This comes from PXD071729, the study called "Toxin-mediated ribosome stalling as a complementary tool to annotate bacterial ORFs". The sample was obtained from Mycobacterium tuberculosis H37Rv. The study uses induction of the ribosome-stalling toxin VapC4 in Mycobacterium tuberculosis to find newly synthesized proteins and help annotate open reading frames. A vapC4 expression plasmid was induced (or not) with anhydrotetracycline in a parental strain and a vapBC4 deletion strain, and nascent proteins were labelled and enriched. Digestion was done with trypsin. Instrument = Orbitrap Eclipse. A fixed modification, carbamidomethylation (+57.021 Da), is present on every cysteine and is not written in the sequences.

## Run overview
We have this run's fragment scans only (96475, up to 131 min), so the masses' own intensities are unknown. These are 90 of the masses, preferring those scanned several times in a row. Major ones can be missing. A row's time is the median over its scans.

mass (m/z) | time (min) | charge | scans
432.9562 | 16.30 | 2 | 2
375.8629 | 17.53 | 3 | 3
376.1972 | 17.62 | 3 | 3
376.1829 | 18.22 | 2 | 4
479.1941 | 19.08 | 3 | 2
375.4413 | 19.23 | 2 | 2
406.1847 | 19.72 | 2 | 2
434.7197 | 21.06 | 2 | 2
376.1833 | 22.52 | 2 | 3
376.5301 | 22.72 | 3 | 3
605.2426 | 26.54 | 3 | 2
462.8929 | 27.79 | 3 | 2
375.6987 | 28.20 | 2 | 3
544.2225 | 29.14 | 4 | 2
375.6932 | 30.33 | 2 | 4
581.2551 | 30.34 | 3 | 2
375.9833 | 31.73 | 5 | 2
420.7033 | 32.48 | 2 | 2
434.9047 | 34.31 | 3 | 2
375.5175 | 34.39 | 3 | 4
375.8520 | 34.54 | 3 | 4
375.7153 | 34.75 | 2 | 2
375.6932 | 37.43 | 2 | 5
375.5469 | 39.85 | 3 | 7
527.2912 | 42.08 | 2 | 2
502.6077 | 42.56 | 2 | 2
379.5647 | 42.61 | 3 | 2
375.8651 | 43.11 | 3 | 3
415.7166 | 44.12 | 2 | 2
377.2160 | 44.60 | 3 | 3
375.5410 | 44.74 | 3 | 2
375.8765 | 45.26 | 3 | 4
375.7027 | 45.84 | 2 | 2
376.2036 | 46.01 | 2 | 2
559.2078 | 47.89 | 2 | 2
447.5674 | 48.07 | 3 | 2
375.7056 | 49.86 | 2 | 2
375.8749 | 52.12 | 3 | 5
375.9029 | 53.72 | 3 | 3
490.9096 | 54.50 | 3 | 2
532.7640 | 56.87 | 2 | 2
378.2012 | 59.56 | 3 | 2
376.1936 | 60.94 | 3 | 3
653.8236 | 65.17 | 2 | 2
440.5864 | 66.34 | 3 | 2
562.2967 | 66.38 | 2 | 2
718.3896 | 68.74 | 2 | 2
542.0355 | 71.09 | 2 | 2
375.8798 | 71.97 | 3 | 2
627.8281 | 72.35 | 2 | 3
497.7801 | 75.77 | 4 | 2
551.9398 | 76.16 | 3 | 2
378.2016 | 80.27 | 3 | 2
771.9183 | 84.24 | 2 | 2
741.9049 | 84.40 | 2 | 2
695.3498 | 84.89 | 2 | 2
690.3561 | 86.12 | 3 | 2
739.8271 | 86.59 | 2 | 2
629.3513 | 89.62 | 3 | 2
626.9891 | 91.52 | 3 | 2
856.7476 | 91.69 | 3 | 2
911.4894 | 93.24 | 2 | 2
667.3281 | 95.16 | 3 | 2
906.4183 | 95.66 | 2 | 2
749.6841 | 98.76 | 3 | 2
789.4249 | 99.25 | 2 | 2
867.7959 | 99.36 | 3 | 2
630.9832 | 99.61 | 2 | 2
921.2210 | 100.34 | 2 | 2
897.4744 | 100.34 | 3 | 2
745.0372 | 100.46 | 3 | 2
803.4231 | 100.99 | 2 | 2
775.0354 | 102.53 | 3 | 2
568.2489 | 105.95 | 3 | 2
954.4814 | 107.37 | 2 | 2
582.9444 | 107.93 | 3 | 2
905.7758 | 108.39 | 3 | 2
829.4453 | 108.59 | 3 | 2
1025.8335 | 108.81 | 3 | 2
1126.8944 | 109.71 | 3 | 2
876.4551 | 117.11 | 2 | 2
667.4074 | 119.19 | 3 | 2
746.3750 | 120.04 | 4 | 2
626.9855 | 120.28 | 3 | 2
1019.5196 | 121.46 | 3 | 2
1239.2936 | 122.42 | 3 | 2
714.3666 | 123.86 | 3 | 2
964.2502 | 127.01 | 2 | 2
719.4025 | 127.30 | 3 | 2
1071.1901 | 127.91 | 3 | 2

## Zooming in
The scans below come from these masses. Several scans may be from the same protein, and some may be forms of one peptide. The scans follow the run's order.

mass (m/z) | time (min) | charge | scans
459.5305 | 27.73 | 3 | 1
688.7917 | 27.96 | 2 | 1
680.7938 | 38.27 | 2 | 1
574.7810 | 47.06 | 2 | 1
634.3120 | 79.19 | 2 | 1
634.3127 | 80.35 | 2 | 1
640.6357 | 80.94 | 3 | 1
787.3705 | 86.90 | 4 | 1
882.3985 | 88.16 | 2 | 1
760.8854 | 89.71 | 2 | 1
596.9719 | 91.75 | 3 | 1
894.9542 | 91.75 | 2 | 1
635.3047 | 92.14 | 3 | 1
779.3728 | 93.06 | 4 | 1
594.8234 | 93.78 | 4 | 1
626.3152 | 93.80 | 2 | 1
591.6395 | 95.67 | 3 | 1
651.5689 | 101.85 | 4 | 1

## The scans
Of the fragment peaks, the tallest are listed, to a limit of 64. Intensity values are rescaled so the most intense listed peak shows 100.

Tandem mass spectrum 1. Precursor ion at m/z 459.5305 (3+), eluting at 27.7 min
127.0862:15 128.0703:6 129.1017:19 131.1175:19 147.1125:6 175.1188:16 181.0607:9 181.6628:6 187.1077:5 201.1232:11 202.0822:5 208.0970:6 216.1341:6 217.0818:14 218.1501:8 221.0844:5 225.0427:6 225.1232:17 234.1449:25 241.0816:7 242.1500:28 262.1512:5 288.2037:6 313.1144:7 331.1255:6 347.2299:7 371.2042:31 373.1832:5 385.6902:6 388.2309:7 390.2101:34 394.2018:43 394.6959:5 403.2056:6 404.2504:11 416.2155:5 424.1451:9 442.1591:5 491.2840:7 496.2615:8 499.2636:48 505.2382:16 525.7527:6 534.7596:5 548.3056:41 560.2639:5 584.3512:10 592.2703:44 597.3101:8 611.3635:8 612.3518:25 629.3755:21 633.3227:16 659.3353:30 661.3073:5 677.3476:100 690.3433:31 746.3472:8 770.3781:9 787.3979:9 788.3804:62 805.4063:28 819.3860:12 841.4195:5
Peak identities: y1+ +R (175.12); y2+ +L (288.20); y5+ +TDE (633.32); y6+ +H (770.38); y6++ (385.69); y7+ +A (841.42); a2+ (217.08)
Proposed peptides:
1. DEGSM(ox)AHTDELR, fairly confident, 90%
Protein: Riboflavin biosynthesis protein RibBA (ribBA, P9WHF1)
Probable second peptide in the scan: IQEGSGLSK, charge 2, m/z 459.75; its peaks: y1+ (147.11); y2+ (234.14); b2+ (242.15); y3+ (347.23); y4+ (404.25); y5+ (491.28); y6+ (548.31); y7+ (677.35); y8+ (805.41)

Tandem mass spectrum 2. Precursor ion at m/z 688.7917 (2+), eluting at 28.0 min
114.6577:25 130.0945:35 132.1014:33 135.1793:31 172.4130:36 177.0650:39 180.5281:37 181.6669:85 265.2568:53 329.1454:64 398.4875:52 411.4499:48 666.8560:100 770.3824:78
Peak identities: y6+ (770.38)
Proposed peptides:
1. DEGSM(ox)AHTDELR, tentative, 60%
Protein: Riboflavin biosynthesis protein RibBA (ribBA, P9WHF1), if the peptide is right

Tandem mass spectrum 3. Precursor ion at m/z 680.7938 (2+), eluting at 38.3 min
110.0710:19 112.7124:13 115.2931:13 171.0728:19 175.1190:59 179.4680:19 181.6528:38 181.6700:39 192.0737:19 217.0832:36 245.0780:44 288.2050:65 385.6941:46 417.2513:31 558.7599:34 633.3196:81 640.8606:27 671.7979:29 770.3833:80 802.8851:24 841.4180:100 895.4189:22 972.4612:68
Relative to scan 1, the neutral mass is about 16.00 Da lighter. Recurring here: that scan's y1+, y2+, y5+, y6+, y6++ and y7+.
Peak identities: y1+ +R (175.12); y2+ +L (288.21); y3+ +E (417.25); y5+ +TD (633.32); y6+ +H (770.38); y6++ (385.69); y7+ +A (841.42); y8+ +M (972.46); y10++ +GS (558.76); b2+ +DE (245.08); a2+ (217.08); precursor-H2O++ (671.80); imm H (110.07)
Proposed peptides:
1. DEGSMAHTDELR, confident, 99%
Protein: Riboflavin biosynthesis protein RibBA (ribBA, P9WHF1)

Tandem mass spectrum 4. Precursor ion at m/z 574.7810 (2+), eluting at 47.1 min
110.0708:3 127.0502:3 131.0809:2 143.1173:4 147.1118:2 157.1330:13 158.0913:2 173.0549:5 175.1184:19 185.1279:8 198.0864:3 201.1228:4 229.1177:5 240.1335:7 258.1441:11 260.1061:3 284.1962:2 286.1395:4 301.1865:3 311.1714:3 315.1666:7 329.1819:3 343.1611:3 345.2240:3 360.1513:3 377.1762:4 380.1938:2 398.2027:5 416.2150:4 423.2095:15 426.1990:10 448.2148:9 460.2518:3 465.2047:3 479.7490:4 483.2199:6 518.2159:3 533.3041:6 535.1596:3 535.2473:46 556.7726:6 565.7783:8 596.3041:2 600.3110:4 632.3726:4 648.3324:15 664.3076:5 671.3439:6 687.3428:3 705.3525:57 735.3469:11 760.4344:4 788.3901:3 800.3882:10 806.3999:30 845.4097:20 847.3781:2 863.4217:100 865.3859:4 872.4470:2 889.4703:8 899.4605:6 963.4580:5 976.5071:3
Peak identities: y1+ +R (175.12); y3+ +SD (377.18); y4+ +A (448.21); y5+ +S (535.25); y6+ +I (648.33); y7+ +G (705.35); y8+ +T (806.40); y9+ +G (863.42); y10+ +I (976.51); b2+ +N(deam)G (173.05); b3+ +I (286.14); b4+ +G (343.16); y1-NH3+ (158.09); y3-NH3+ (360.15); y5-NH3+ (518.22); y7-H2O+ (687.34); y8-H2O+ (788.39); y9-H2O+ (845.41); y9-H2O++ (423.21); y10-H2O++ (479.75); b5-H2O+ (426.20); b6-H2O+ (483.22); b7-H2O+ (596.30); a3+ (258.14); a4+ (315.17); precursor-H2O++ (565.78); IS internal (201.12); GIGT internal (329.18)
Proposed peptides:
1. N(deam)GIGTGISASDR, confident, 99%
Protein: Riboflavin biosynthesis protein RibBA (ribBA, P9WHF1)

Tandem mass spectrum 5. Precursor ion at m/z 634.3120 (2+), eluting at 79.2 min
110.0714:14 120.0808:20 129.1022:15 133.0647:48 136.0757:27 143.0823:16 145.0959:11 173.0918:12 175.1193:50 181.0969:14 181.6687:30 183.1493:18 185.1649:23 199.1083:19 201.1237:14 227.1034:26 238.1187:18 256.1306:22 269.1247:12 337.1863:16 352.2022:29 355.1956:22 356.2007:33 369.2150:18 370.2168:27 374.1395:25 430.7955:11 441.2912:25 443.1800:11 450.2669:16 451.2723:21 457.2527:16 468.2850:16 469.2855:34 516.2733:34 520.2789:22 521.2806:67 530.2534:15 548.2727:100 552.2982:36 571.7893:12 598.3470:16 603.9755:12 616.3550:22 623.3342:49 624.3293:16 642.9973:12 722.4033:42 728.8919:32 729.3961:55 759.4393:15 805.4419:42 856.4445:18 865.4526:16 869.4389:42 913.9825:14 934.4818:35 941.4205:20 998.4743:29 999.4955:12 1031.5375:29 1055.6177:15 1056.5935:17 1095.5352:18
Peak identities: y1+ +R (175.12); y4+ +FMV (552.30); y5+ +A (623.33); y6+ +V (722.40); y7+ +M(ox) (869.44); y8+ +E (998.47); y9+ +P (1095.54); y9++ (548.27); b2+ +AT (173.09); y7-CH4SO+ (805.44); y8-CH4SO+ (934.48); y9-CH4SO+ (1031.54); y9-CH4SO++ (516.27); a2+ (145.10); PEM(ox) internal (374.14); imm F (120.08)
Proposed peptides:
1. ATPEM(ox)VAFMVR, confident, 99%
Protein: Riboflavin biosynthesis protein RibBA (ribBA, P9WHF1)

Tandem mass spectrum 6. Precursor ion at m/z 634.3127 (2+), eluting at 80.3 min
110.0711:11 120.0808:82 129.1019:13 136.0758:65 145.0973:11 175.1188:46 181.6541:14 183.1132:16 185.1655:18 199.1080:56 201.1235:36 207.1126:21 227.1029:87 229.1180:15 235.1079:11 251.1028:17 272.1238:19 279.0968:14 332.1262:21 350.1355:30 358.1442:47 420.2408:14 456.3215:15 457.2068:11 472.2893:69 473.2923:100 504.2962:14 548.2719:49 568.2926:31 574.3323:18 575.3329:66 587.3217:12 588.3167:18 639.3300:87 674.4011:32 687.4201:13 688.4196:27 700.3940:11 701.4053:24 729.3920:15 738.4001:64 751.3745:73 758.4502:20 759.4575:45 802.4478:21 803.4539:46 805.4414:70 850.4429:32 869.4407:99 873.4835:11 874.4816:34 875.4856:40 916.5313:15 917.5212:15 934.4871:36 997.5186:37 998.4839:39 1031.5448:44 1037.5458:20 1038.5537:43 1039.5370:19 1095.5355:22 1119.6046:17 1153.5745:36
Same precursor as scan 5. A modification may sit on another residue here, which would move the fragments between the two sites. The peaks in common include that scan's y1+, y7+, y8+, y9+ and y9++.
Peak identities: y1+ +R (175.12); y4+ +FM(ox)V (568.29); y5+ +A (639.33); y6+ +V (738.40); y7+ +M (869.44); y8+ +E (998.48); y9+ +P (1095.54); y9++ (548.27); y4-CH4SO+ (504.30); y5-CH4SO+ (575.33); y6-CH4SO+ (674.40); y7-CH4SO+ (805.44); y8-CH4SO+ (934.49); a2+ (145.10); PEM internal (358.14); imm F (120.08)
Proposed peptides:
1. ATPEMVAFM(ox)VR, confident, 99%
Protein: Riboflavin biosynthesis protein RibBA (ribBA, P9WHF1)
Probable second peptide in the scan: DGVFVGYQLDR, charge 2, m/z 634.82; its peaks: b3+ (272.12); y6+ (751.37); y7+ (850.44); y8+ (997.52)

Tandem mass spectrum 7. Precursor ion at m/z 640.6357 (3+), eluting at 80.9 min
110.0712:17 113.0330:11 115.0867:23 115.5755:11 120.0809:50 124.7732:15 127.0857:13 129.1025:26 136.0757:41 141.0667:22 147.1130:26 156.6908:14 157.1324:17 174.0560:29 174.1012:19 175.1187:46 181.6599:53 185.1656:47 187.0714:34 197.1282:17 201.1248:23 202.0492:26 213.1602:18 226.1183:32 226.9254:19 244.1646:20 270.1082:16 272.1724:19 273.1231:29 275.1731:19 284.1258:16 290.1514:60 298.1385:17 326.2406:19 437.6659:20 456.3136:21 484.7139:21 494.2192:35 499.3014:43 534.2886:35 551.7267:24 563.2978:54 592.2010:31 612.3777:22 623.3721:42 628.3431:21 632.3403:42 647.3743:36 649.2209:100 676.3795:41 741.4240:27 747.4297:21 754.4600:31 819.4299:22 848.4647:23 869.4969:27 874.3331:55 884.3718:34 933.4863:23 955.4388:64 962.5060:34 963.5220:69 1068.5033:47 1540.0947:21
Peak identities: y1+ +R (175.12); y5+ (563.30); y6+ +L (676.38); y7+ +A (747.43); y9+ +DA (933.49); b4+ (592.20); b5+ +G (649.22); b7+ +PQ (874.33); b7++ (437.67); b8++ +L (494.22); b9++ +D (551.73); y5-CH4SO+ (499.30); y8-CH4SO+ (754.46)
Proposed peptides:
1. RCDCGPQLDAALAM(ox)VAR, confident, 99%
Protein: Riboflavin biosynthesis protein RibBA (ribBA, P9WHF1)

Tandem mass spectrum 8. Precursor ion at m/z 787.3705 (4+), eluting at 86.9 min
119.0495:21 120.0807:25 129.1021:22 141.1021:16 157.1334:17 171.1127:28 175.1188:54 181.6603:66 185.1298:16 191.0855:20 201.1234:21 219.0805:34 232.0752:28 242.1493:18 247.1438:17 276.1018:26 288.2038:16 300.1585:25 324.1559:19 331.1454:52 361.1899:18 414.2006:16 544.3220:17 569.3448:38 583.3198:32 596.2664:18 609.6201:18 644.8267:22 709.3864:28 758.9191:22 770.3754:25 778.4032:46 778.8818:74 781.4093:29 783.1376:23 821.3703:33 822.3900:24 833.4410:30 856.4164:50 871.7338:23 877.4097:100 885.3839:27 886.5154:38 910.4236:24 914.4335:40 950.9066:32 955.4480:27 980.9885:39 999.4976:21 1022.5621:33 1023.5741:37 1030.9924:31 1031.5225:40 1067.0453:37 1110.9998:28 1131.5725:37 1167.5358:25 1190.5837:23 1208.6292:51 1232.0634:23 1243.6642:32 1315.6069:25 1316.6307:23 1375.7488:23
Relative to scan 1, this peptide measures about 1769.88 Da heavier. The peaks in common include scan 1's y1+, y2+ and y6+.
Peak identities: y1+ +R (175.12); y2+ +L (288.20); y6+ (770.38); y18++ (1030.99); y19++ +C (1111.00); y20++ +I (1167.54); y22+++ +GA (821.37); y24++ +PA (1315.61); y24+++ (877.41); b2+ +M(ox)A (219.08); b3+ +G (276.10); a2+ (191.09); AGL internal (242.15)
Proposed peptides:
1. M(ox)AGLQPAGAICEIVSQKDEGSM(ox)AHTDELR, fairly confident, 90%
Protein: Riboflavin biosynthesis protein RibBA (ribBA, P9WHF1)

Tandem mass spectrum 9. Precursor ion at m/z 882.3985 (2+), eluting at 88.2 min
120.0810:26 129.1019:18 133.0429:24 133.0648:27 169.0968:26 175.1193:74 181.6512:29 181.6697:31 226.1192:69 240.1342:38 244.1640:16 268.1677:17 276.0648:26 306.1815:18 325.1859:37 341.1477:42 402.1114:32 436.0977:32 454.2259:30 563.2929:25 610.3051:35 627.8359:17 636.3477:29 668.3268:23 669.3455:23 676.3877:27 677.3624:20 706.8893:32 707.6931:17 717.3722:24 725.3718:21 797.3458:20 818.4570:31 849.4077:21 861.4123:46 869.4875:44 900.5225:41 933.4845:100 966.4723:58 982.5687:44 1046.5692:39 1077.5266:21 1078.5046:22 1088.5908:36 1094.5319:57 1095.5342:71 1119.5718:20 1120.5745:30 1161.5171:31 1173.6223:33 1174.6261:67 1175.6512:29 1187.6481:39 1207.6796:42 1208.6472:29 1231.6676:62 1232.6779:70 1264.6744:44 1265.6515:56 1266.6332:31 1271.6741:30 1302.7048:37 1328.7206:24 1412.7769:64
Relative to scan 7, the neutral mass is about 156.10 Da lighter. Recurring here: that scan's y1+, y5+, y6+ and y9+. Shifted by that mass: scan 7's b4+ to 436.10 (b3+ here).
Peak identities: y1+ +R (175.12); y5+ (563.29); y6+ +L (676.39); y8+ +AA (818.46); y9+ +D (933.48); y10+ +L (1046.57); y11+ +Q (1174.63); y12+ +P (1271.67); y12++ (636.35); y13+ +G (1328.72); b2+ +CD (276.06); b3+ +C (436.10); y9-CH4SO+ (869.49); y10-CH4SO+ (982.57); y12-CH4SO+ (1207.68); y12-NH3++ (627.84); a1+ (133.04)
Proposed peptides:
1. CDCGPQLDAALAM(ox)VAR, confident, 99%
Protein: Riboflavin biosynthesis protein RibBA (ribBA, P9WHF1)

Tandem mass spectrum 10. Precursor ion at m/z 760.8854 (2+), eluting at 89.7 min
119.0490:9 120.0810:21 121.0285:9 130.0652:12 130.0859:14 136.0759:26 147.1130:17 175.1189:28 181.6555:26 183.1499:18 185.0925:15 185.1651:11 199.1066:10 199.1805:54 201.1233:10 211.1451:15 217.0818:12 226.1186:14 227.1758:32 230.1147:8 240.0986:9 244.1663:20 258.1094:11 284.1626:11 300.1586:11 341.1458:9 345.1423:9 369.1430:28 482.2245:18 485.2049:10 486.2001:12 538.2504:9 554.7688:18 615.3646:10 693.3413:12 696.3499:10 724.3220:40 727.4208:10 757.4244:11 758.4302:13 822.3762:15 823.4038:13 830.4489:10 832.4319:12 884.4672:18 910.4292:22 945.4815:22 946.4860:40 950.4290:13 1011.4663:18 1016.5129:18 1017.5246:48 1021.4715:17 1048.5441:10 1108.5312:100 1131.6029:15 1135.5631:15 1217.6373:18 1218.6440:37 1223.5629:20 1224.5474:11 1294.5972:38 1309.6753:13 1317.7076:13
Peak identities: y1+ +R (175.12); y6+ (724.32); y7+ +V (823.40); y8+ +S (910.43); y9+ +T (1011.47); y10+ +P (1108.53); y10++ (554.77); y11+ +D (1223.56); y12+ +A (1294.60); b2+ +LL (227.18); a2+ (199.18); LAD internal (300.16); imm F (120.08)
Proposed peptides:
1. LLADPTSVADDFTR, confident, 99%
Protein: Riboflavin biosynthesis protein RibBA (ribBA, P9WHF1)

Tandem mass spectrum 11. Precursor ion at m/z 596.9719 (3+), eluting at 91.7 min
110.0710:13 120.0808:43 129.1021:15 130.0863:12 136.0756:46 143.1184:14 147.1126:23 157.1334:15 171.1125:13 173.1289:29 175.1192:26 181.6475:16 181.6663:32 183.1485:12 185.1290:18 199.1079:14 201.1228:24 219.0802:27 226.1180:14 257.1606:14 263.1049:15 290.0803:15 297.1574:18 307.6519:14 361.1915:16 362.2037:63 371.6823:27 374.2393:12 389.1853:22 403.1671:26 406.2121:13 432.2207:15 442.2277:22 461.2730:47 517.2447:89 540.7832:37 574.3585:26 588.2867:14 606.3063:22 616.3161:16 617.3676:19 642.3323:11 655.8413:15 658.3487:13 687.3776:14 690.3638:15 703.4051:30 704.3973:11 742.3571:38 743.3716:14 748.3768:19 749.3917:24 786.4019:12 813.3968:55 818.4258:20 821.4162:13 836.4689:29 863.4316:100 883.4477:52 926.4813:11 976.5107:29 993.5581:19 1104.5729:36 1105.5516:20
Peak identities: y1+ +K (147.11); y3+ +SQ (362.20); y4+ +V (461.27); y5+ +I (574.36); y6+ +E (703.41); y7+ +C (863.43); y7++ (432.22); y8+ +I (976.51); y10+ +GA (1104.57); b2+ +M(ox)A (219.08); b4+ +GL (389.19); b5+ +Q (517.24); b8+ +PAG (742.36); b9+ +A (813.40); b10+ +I (926.48); y1-H2O+ (129.10); y1-NH3+ (130.09); y2-H2O+ (257.16); b9-CH4SO+ (749.39); a4+ (361.19); PAG internal (226.12); QPA internal (297.16); ICE internal (403.17)
Proposed peptides:
1. M(ox)AGLQPAGAICEIVSQK, confident, 99%
Protein: Riboflavin biosynthesis protein RibBA (ribBA, P9WHF1)

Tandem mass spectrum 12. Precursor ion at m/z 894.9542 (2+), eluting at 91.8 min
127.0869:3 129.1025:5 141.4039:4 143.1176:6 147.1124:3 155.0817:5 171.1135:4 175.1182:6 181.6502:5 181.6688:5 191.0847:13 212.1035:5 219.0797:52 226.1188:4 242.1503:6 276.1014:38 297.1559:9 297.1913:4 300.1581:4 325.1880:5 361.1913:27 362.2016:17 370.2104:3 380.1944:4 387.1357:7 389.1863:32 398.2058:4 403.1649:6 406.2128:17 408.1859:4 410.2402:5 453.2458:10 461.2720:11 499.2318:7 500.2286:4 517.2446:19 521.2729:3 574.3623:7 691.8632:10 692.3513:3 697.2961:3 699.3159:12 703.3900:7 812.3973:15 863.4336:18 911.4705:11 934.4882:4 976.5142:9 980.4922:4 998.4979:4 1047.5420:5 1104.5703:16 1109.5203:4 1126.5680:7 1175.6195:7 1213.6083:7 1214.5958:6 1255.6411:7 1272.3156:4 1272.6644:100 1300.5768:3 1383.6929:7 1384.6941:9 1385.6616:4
The same neutral mass as scan 11, at another charge and at about the same time. The peaks in common include that scan's y1+, y3+, y4+, y5+, y6+, y7+, y8+ and y10+.
Peak identities: y1+ +K (147.11); y3+ +SQ (362.20); y4+ +V (461.27); y5+ +I (574.36); y6+ +E (703.39); y7+ +C (863.43); y8+ +I (976.51); y9+ +A (1047.54); y10+ +G (1104.57); y11+ +A (1175.62); y12+ +P (1272.66); b2+ +M(ox)A (219.08); b3+ +G (276.10); b4+ +L (389.19); b5+ +Q (517.24); y1-H2O+ (129.10); y12-NH3+ (1255.64); y13-NH3+ (1383.69); y13-H2O++ (691.86); y13-NH3++ (692.35); b2-CH4SO+ (155.08); b3-CH4SO+ (212.10); b4-CH4SO+ (325.19); b5-CH4SO+ (453.25); b5-H2O+ (499.23); a2+ (191.08); a4+ (361.19); GL-CO internal (143.12); GL internal (171.11); QP internal (226.12); LQ internal (242.15); QPA internal (297.16); AGLQ internal (370.21); ICE internal (403.16); LQPA internal (410.24); y13-NH3+ isotope (1384.69)
Proposed peptides:
1. M(ox)AGLQPAGAICEIVSQK, confident, 99%
Protein: Riboflavin biosynthesis protein RibBA (ribBA, P9WHF1)

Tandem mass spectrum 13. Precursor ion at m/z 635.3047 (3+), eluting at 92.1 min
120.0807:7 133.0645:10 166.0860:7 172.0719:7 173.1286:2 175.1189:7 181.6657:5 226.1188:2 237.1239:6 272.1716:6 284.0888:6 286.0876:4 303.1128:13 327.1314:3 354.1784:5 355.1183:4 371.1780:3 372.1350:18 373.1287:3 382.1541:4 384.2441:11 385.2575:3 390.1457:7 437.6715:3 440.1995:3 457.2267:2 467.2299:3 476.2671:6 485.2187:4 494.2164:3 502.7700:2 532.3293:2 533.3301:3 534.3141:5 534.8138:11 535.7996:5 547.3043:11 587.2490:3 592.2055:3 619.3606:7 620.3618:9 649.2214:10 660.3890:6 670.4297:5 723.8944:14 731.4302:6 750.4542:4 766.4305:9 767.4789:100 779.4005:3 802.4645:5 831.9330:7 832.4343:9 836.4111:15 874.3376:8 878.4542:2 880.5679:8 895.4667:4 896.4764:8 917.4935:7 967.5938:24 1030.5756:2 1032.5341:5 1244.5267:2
Against scan 7, this peptide measures about 15.99 Da lighter. The peaks in common include that scan's b4+, b5+, b7+, b7++, b8++ and y1+. Shifted by that mass: that scan's y5+ to 547.30, y6+ to 660.39, y7+ to 731.43, y9+ to 917.49.
Peak identities: y1+ +R (175.12); y4+ +MVA (476.27); y5+ +A (547.30); y6+ +L (660.39); y7+ +A (731.43); y8+ +A (802.46); y9+ +D (917.49); y10+ +L (1030.58); b4+ (592.21); b5+ +G (649.22); b7+ +PQ (874.34); b7++ (437.67); b8++ +L (494.22); b10++ +DA (587.25); b11+ +A (1244.53)
Proposed peptides:
1. RCDCGPQLDAALAMVAR, confident, 99%
Protein: Riboflavin biosynthesis protein RibBA (ribBA, P9WHF1)
Probable second peptide in the scan: NGMSIPPALTLR, charge 2, m/z 635.35; its peaks: b2+ (172.07); b3+ (303.11); b4+ (390.15); y6+ (670.43); y7+ (767.48); y8+ (880.57); y9+ (967.59)

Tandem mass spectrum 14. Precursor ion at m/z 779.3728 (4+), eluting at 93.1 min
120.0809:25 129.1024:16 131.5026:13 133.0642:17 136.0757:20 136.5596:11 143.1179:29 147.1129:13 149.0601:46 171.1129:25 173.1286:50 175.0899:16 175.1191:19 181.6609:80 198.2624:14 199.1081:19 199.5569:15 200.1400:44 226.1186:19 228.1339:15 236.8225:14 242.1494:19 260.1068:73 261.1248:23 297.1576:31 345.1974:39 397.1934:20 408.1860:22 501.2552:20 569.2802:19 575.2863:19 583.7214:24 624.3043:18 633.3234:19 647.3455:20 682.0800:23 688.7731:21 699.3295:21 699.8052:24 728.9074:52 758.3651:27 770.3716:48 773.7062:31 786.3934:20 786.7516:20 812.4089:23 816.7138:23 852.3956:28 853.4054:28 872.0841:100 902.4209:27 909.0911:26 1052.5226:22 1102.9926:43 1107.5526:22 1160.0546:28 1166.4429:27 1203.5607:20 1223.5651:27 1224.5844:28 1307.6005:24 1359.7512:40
Against scan 3, the neutral mass is about 1753.89 Da heavier. The peaks in common include that scan's y1+, y5+ and y6+.
Peak identities: y1+ +R (175.12); y5+ (633.32); y6+ +H (770.37); y15++ (852.40); y19++ (1102.99); y22++ +GAI (1223.57); y24++ +PA (1307.60); y24+++ (872.08); b3+ +MAG (260.11); b5+ +LQ (501.26); b11-H2O+ (1052.52); a2+ (175.09); PAG internal (226.12); AGL internal (242.15); QPA internal (297.16)
Proposed peptides:
1. MAGLQPAGAICEIVSQKDEGSMAHTDELR, fairly confident, 90%
Protein: Riboflavin biosynthesis protein RibBA (ribBA, P9WHF1)

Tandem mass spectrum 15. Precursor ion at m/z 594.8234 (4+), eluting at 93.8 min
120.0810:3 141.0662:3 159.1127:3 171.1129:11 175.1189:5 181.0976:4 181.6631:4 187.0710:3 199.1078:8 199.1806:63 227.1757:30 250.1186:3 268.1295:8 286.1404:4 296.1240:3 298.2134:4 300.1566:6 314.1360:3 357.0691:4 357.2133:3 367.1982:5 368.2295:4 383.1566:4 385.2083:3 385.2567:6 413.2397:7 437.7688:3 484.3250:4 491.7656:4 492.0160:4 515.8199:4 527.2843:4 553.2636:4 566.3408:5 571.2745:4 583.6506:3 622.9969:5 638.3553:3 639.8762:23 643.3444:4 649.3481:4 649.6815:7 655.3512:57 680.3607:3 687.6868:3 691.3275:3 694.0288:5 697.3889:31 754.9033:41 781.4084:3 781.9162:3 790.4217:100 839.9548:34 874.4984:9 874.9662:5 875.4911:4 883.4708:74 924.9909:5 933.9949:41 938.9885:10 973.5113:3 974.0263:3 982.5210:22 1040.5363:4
Compared with scan 10, the neutral mass is about 855.51 Da heavier. Recurring here: scan 10's b2+ and y1+. Moved by the same mass, divided by the ion's charge: that scan's y10++ to 982.52 (y18++ here).
Peak identities: y1+ +R (175.12); y3+ +PL (385.26); y4+ +V (484.33); y8++ (437.77); y9++ +R (515.82); y10++ +T (566.34); y11++ +F (639.88); y12++ +D (697.39); y13++ +D (754.90); y14++ +A (790.42); y14+++ (527.28); y15++ +V (839.95); y16++ +S (883.47); y17++ +T (933.99); y17+++ (623.00); y18++ +P (982.52); y18+++ (655.35); b2+ +LL (227.18); b3+ +A (298.21); b4+ +D (413.24); y3-NH3+ (368.23); y16-NH3++ (874.97); y17-H2O++ (924.99); y18-H2O++ (973.51); b7-H2O+ (680.36); a2+ (199.18); VA internal (171.11); PT-H2O internal (181.10); AD internal (187.07); PT internal (199.11); PTS-H2O internal (268.13); PTS internal (286.14); DPT-H2O internal (296.12); LAD internal (300.16); DPT internal (314.14); PTSV internal (385.21); PTSVAD internal (571.27); imm F (120.08)
Proposed peptides:
1. LLADPTSVADDFTRPGHVVPLR, confident, 99%
Protein: Riboflavin biosynthesis protein RibBA (ribBA, P9WHF1)

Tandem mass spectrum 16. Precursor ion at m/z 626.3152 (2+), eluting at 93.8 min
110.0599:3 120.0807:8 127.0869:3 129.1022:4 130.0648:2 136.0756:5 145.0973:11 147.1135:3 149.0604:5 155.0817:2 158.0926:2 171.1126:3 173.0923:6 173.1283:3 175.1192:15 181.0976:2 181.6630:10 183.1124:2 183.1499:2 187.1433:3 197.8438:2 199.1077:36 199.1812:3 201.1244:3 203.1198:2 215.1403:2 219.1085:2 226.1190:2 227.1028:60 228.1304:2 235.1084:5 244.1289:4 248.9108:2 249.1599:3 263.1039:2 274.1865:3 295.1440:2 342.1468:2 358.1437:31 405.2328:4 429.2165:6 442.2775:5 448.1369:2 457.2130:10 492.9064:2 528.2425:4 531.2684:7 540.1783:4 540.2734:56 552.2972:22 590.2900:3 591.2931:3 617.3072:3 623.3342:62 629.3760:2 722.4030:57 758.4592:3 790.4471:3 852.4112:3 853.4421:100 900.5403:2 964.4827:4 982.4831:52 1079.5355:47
Compared with scan 5, the neutral mass is about 15.99 Da lighter. Recurring here: that scan's b2+, y1+, y4+, y5+ and y6+. Shifted by that mass, divided by the ion's charge: scan 5's y7+ to 853.44, y8+ to 982.48, y9+ to 1079.54, y9++ to 540.27.
Peak identities: y1+ +R (175.12); y2+ +V (274.19); y3+ +M (405.23); y4+ +F (552.30); y5+ +A (623.33); y6+ +V (722.40); y7+ +M (853.44); y8+ +E (982.48); y9+ +P (1079.54); y9++ (540.27); b2+ +AT (173.09); y1-NH3+ (158.09); y8-H2O+ (964.48); y9-H2O++ (531.27); b2-H2O+ (155.08); a2+ (145.10); precursor-H2O++ (617.31); VA internal (171.11); TP-H2O internal (181.10); TP internal (199.11); PE internal (227.10); PEM internal (358.14); PEMV internal (457.21); imm F (120.08)
Proposed peptides:
1. ATPEMVAFMVR, confident, 99%
Protein: Riboflavin biosynthesis protein RibBA (ribBA, P9WHF1)

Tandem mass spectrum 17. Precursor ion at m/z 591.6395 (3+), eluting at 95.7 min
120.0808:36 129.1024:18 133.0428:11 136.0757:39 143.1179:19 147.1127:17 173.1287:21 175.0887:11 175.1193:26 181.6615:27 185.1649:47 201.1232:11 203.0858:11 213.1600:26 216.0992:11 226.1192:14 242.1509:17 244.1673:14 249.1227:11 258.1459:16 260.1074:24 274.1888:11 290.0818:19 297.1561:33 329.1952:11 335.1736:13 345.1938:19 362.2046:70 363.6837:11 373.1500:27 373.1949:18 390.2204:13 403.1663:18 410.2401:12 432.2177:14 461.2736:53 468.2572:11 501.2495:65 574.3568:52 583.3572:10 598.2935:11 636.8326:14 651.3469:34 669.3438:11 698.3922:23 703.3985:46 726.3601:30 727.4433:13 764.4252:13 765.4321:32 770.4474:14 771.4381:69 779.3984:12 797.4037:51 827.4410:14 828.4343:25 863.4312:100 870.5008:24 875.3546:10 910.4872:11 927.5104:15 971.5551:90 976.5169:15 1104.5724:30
Against scan 12, the neutral mass is about 16.00 Da lighter. The peaks in common include scan 12's y1+, y3+, y4+, y5+, y6+, y7+, y8+ and y10+. Shifted by that mass: scan 12's b2+ to 203.09, b3+ to 260.11, b4+ to 373.19, b5+ to 501.25.
Peak identities: y1+ +K (147.11); y3+ +SQ (362.20); y4+ +V (461.27); y5+ +I (574.36); y6+ +E (703.40); y7+ +C (863.43); y7++ (432.22); y8+ +I (976.52); y10+ +GA (1104.57); y12++ +PA (636.83); b2+ +MA (203.09); b3+ +G (260.11); b4+ +L (373.19); b5+ +Q (501.25); b6+ +P (598.29); b7+ +A (669.34); b8+ +G (726.36); b9+ +A (797.40); b10+ +I (910.49); y1-H2O+ (129.10); y2-NH3+ (258.15); b9-H2O+ (779.40); a2+ (175.09); a4+ (345.19); IV-CO internal (185.16); IV internal (213.16); SQ internal (216.10); QP internal (226.12); LQ internal (242.15); CE internal (290.08); QPA internal (297.16); ICE internal (403.17); LQPA internal (410.24); imm C(cam) (133.04)
Proposed peptides:
1. MAGLQPAGAICEIVSQK, confident, 99%
Protein: Riboflavin biosynthesis protein RibBA (ribBA, P9WHF1)

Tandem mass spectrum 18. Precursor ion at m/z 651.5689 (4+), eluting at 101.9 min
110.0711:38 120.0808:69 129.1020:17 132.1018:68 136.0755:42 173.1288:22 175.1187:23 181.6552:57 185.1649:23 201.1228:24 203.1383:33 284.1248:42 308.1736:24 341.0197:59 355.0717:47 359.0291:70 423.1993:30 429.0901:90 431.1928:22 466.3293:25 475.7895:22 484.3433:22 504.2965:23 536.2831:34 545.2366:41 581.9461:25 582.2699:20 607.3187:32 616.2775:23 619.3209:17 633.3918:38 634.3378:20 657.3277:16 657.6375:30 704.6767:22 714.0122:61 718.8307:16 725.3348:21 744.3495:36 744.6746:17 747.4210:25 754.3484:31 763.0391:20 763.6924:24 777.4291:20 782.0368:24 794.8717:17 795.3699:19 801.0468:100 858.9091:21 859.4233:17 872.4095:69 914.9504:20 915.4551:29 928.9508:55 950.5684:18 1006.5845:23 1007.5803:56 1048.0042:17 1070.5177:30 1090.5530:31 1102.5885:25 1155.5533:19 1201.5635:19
Peak identities: y1+ +L (132.10); y2+ +A (203.14); b3+ +LGH (308.17); b4+ +D (423.20); b5+ +L (536.28); b6+ +A (607.32); b8+ +GL (777.43); b14++ (754.35); b16++ +VH (872.41); b16+++ (581.95); b17++ +L (928.95); b20++ +PGE (1070.52); b20+++ (714.01); b21+++ +F (763.04); b22+++ +G (782.04); b23+++ +G (801.05); b15-H2O++ (794.87); PGE internal (284.12); PGEF internal (431.19); PGEFGG internal (545.24); imm H (110.07); imm F (120.08); b15-H2O++ isotope (795.37)
Proposed peptides:
1. LGHDLAGLDDFHESVHLPGEFGGAL, confident, 99%
Protein: Riboflavin biosynthesis protein RibBA (ribBA, P9WHF1)

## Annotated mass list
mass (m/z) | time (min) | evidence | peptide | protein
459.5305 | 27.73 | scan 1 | DEGSM(ox)AHTDELR | ribBA
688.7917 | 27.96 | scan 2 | DEGSM(ox)AHTDELR (uncertain) | ribBA, if the peptide is right
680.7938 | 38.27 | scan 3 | DEGSMAHTDELR | ribBA
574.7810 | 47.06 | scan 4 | N(deam)GIGTGISASDR | ribBA
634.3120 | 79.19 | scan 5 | ATPEM(ox)VAFMVR | ribBA
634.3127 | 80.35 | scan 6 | ATPEMVAFM(ox)VR | ribBA
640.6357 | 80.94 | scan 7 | RCDCGPQLDAALAM(ox)VAR | ribBA
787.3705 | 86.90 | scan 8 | M(ox)AGLQPAGAICEIVSQKDEGSM(ox)AHTDELR | ribBA
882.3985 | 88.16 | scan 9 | CDCGPQLDAALAM(ox)VAR | ribBA
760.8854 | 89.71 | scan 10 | LLADPTSVADDFTR | ribBA
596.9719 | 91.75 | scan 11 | M(ox)AGLQPAGAICEIVSQK | ribBA
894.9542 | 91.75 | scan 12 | M(ox)AGLQPAGAICEIVSQK | ribBA
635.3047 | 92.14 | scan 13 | RCDCGPQLDAALAMVAR | ribBA
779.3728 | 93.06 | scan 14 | MAGLQPAGAICEIVSQKDEGSMAHTDELR | ribBA
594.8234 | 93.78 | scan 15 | LLADPTSVADDFTRPGHVVPLR | ribBA
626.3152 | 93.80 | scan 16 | ATPEMVAFMVR | ribBA
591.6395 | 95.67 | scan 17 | MAGLQPAGAICEIVSQK | ribBA
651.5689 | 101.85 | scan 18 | LGHDLAGLDDFHESVHLPGEFGGAL | ribBA

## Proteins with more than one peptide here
- Scans 1, 3, 4, 5, 6, 7, 8, 9, 10, 11, 12, 13, 14, 15, 16, 17 and 18: 10 peptides of Riboflavin biosynthesis protein RibBA (ribBA, P9WHF1). These scans cover residues 41-51, 94-105, 111-132, 154-182, 274-290 and 401-425 of its 425 residues. Scan 2 may belong here too.